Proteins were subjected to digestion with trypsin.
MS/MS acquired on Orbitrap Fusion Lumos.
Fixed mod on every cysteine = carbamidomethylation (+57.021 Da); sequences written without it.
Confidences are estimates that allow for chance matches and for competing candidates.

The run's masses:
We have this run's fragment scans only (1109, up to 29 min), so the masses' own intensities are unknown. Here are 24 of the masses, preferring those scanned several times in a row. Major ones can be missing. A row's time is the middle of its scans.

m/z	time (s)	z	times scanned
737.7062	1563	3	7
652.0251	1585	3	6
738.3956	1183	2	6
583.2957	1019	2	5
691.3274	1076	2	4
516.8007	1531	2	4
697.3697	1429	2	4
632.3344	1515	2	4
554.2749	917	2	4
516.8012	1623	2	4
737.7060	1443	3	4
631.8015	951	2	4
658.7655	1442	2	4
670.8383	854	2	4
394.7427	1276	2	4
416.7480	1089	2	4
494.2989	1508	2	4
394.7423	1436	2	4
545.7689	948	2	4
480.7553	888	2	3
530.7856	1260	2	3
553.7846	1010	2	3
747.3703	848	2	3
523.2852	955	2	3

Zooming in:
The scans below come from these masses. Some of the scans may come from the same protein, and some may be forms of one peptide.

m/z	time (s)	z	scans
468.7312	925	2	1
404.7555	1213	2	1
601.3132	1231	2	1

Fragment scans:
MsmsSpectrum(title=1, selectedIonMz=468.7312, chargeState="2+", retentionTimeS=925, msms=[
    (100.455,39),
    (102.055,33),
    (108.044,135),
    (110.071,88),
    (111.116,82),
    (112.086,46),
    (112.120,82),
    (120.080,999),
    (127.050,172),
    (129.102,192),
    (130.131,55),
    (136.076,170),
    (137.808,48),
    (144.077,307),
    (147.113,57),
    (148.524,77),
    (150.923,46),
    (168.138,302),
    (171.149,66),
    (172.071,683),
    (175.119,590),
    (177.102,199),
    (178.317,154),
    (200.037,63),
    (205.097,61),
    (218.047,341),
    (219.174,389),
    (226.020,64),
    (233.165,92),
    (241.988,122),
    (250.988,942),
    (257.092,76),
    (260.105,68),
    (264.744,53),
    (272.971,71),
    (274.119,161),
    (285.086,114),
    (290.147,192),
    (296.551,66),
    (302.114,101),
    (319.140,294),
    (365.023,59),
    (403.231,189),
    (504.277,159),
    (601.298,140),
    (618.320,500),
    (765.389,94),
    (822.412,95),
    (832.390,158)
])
Explained peaks:
* 175.12 = y1 +R
* 290.15 = y2 +D
* 403.23 = y3 +I
* 504.28 = y4 +T
* 618.32 = y5 +N
* 765.39 = y6 +F
* 822.41 = y7 +G
* 172.07 = b2 +NG
* 319.14 = b3 +F
* 601.30 = y5-17
* 302.11 = b3-17
* 144.08 = a2
* 177.10 = int GF-28
* 205.10 = int GF
* 112.09 = immonium R-17
* 120.08 = immonium F
Likeliest peptide: NGFNTIDR
ID confidence: 98%

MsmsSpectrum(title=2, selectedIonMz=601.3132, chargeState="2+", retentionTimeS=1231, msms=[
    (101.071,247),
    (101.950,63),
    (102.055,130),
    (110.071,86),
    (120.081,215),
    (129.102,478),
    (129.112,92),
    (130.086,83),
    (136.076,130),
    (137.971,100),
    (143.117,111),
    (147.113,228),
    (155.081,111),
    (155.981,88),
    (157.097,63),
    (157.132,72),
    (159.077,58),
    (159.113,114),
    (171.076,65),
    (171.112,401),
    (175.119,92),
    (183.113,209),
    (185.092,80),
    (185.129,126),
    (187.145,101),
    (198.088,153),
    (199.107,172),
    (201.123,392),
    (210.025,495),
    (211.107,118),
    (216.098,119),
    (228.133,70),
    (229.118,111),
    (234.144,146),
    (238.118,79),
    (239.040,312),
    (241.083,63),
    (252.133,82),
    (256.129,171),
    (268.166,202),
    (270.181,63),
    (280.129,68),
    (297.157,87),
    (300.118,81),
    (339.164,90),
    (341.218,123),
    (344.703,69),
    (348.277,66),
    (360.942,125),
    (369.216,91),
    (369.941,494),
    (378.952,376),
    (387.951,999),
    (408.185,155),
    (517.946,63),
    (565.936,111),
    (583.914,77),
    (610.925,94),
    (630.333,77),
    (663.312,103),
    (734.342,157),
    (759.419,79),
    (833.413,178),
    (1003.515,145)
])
Explained peaks:
* 147.11 = y1 +K
* 234.14 = y2 +S
* 663.31 = y6
* 734.34 = y7 +A
* 833.41 = y8 +V
* 1003.52 = y10 +GL
* 199.11 = b2 +TP
* 256.13 = b3 +G
* 369.22 = b4 +L
* 129.10 = y1-18
* 130.09 = y1-17
* 238.12 = b3-18
* 171.11 = a2
* 228.13 = a3
* 341.22 = a4
Likeliest peptide: TPGLVAGDAWSK
ID confidence: 99%

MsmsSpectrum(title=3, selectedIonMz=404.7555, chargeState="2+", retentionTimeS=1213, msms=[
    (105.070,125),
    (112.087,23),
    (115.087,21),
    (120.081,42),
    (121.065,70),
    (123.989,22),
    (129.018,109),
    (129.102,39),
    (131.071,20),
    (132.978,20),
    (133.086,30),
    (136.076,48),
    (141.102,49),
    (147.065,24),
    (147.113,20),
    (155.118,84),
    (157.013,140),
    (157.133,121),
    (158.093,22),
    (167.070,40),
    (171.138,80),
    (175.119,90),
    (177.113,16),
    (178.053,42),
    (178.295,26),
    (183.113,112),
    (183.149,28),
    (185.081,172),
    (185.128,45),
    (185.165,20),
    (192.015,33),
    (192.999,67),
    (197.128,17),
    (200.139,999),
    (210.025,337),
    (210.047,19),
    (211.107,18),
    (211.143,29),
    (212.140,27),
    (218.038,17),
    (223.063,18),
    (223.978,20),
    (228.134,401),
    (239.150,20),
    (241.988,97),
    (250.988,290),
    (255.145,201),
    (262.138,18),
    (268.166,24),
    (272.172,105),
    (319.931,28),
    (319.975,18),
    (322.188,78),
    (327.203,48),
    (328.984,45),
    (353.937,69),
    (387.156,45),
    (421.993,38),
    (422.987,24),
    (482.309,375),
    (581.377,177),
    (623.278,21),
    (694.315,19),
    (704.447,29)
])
Explained peaks:
* 175.12 = y1 +R
* 272.17 = y2 +P
* 482.31 = y4 +PL
* 581.38 = y5 +V
* 228.13 = b2 +NI
* 327.20 = b3 +V
* 158.09 = y1-17
* 255.15 = y2-17
* 211.11 = b2-17
* 200.14 = a2
* 183.15 = int PL-28
* 197.13 = int VP
* 211.14 = int PL
* 112.09 = immonium R-17
Likeliest peptide: NIVPLPR
ID confidence: 60%
Other possibilities: QVVLPPR - 20%
Another sequence also explains some of the peaks.

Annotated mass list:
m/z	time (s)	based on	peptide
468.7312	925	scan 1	NGFNTIDR
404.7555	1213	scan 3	NIVPLPR (uncertain)
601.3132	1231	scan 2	TPGLVAGDAWSK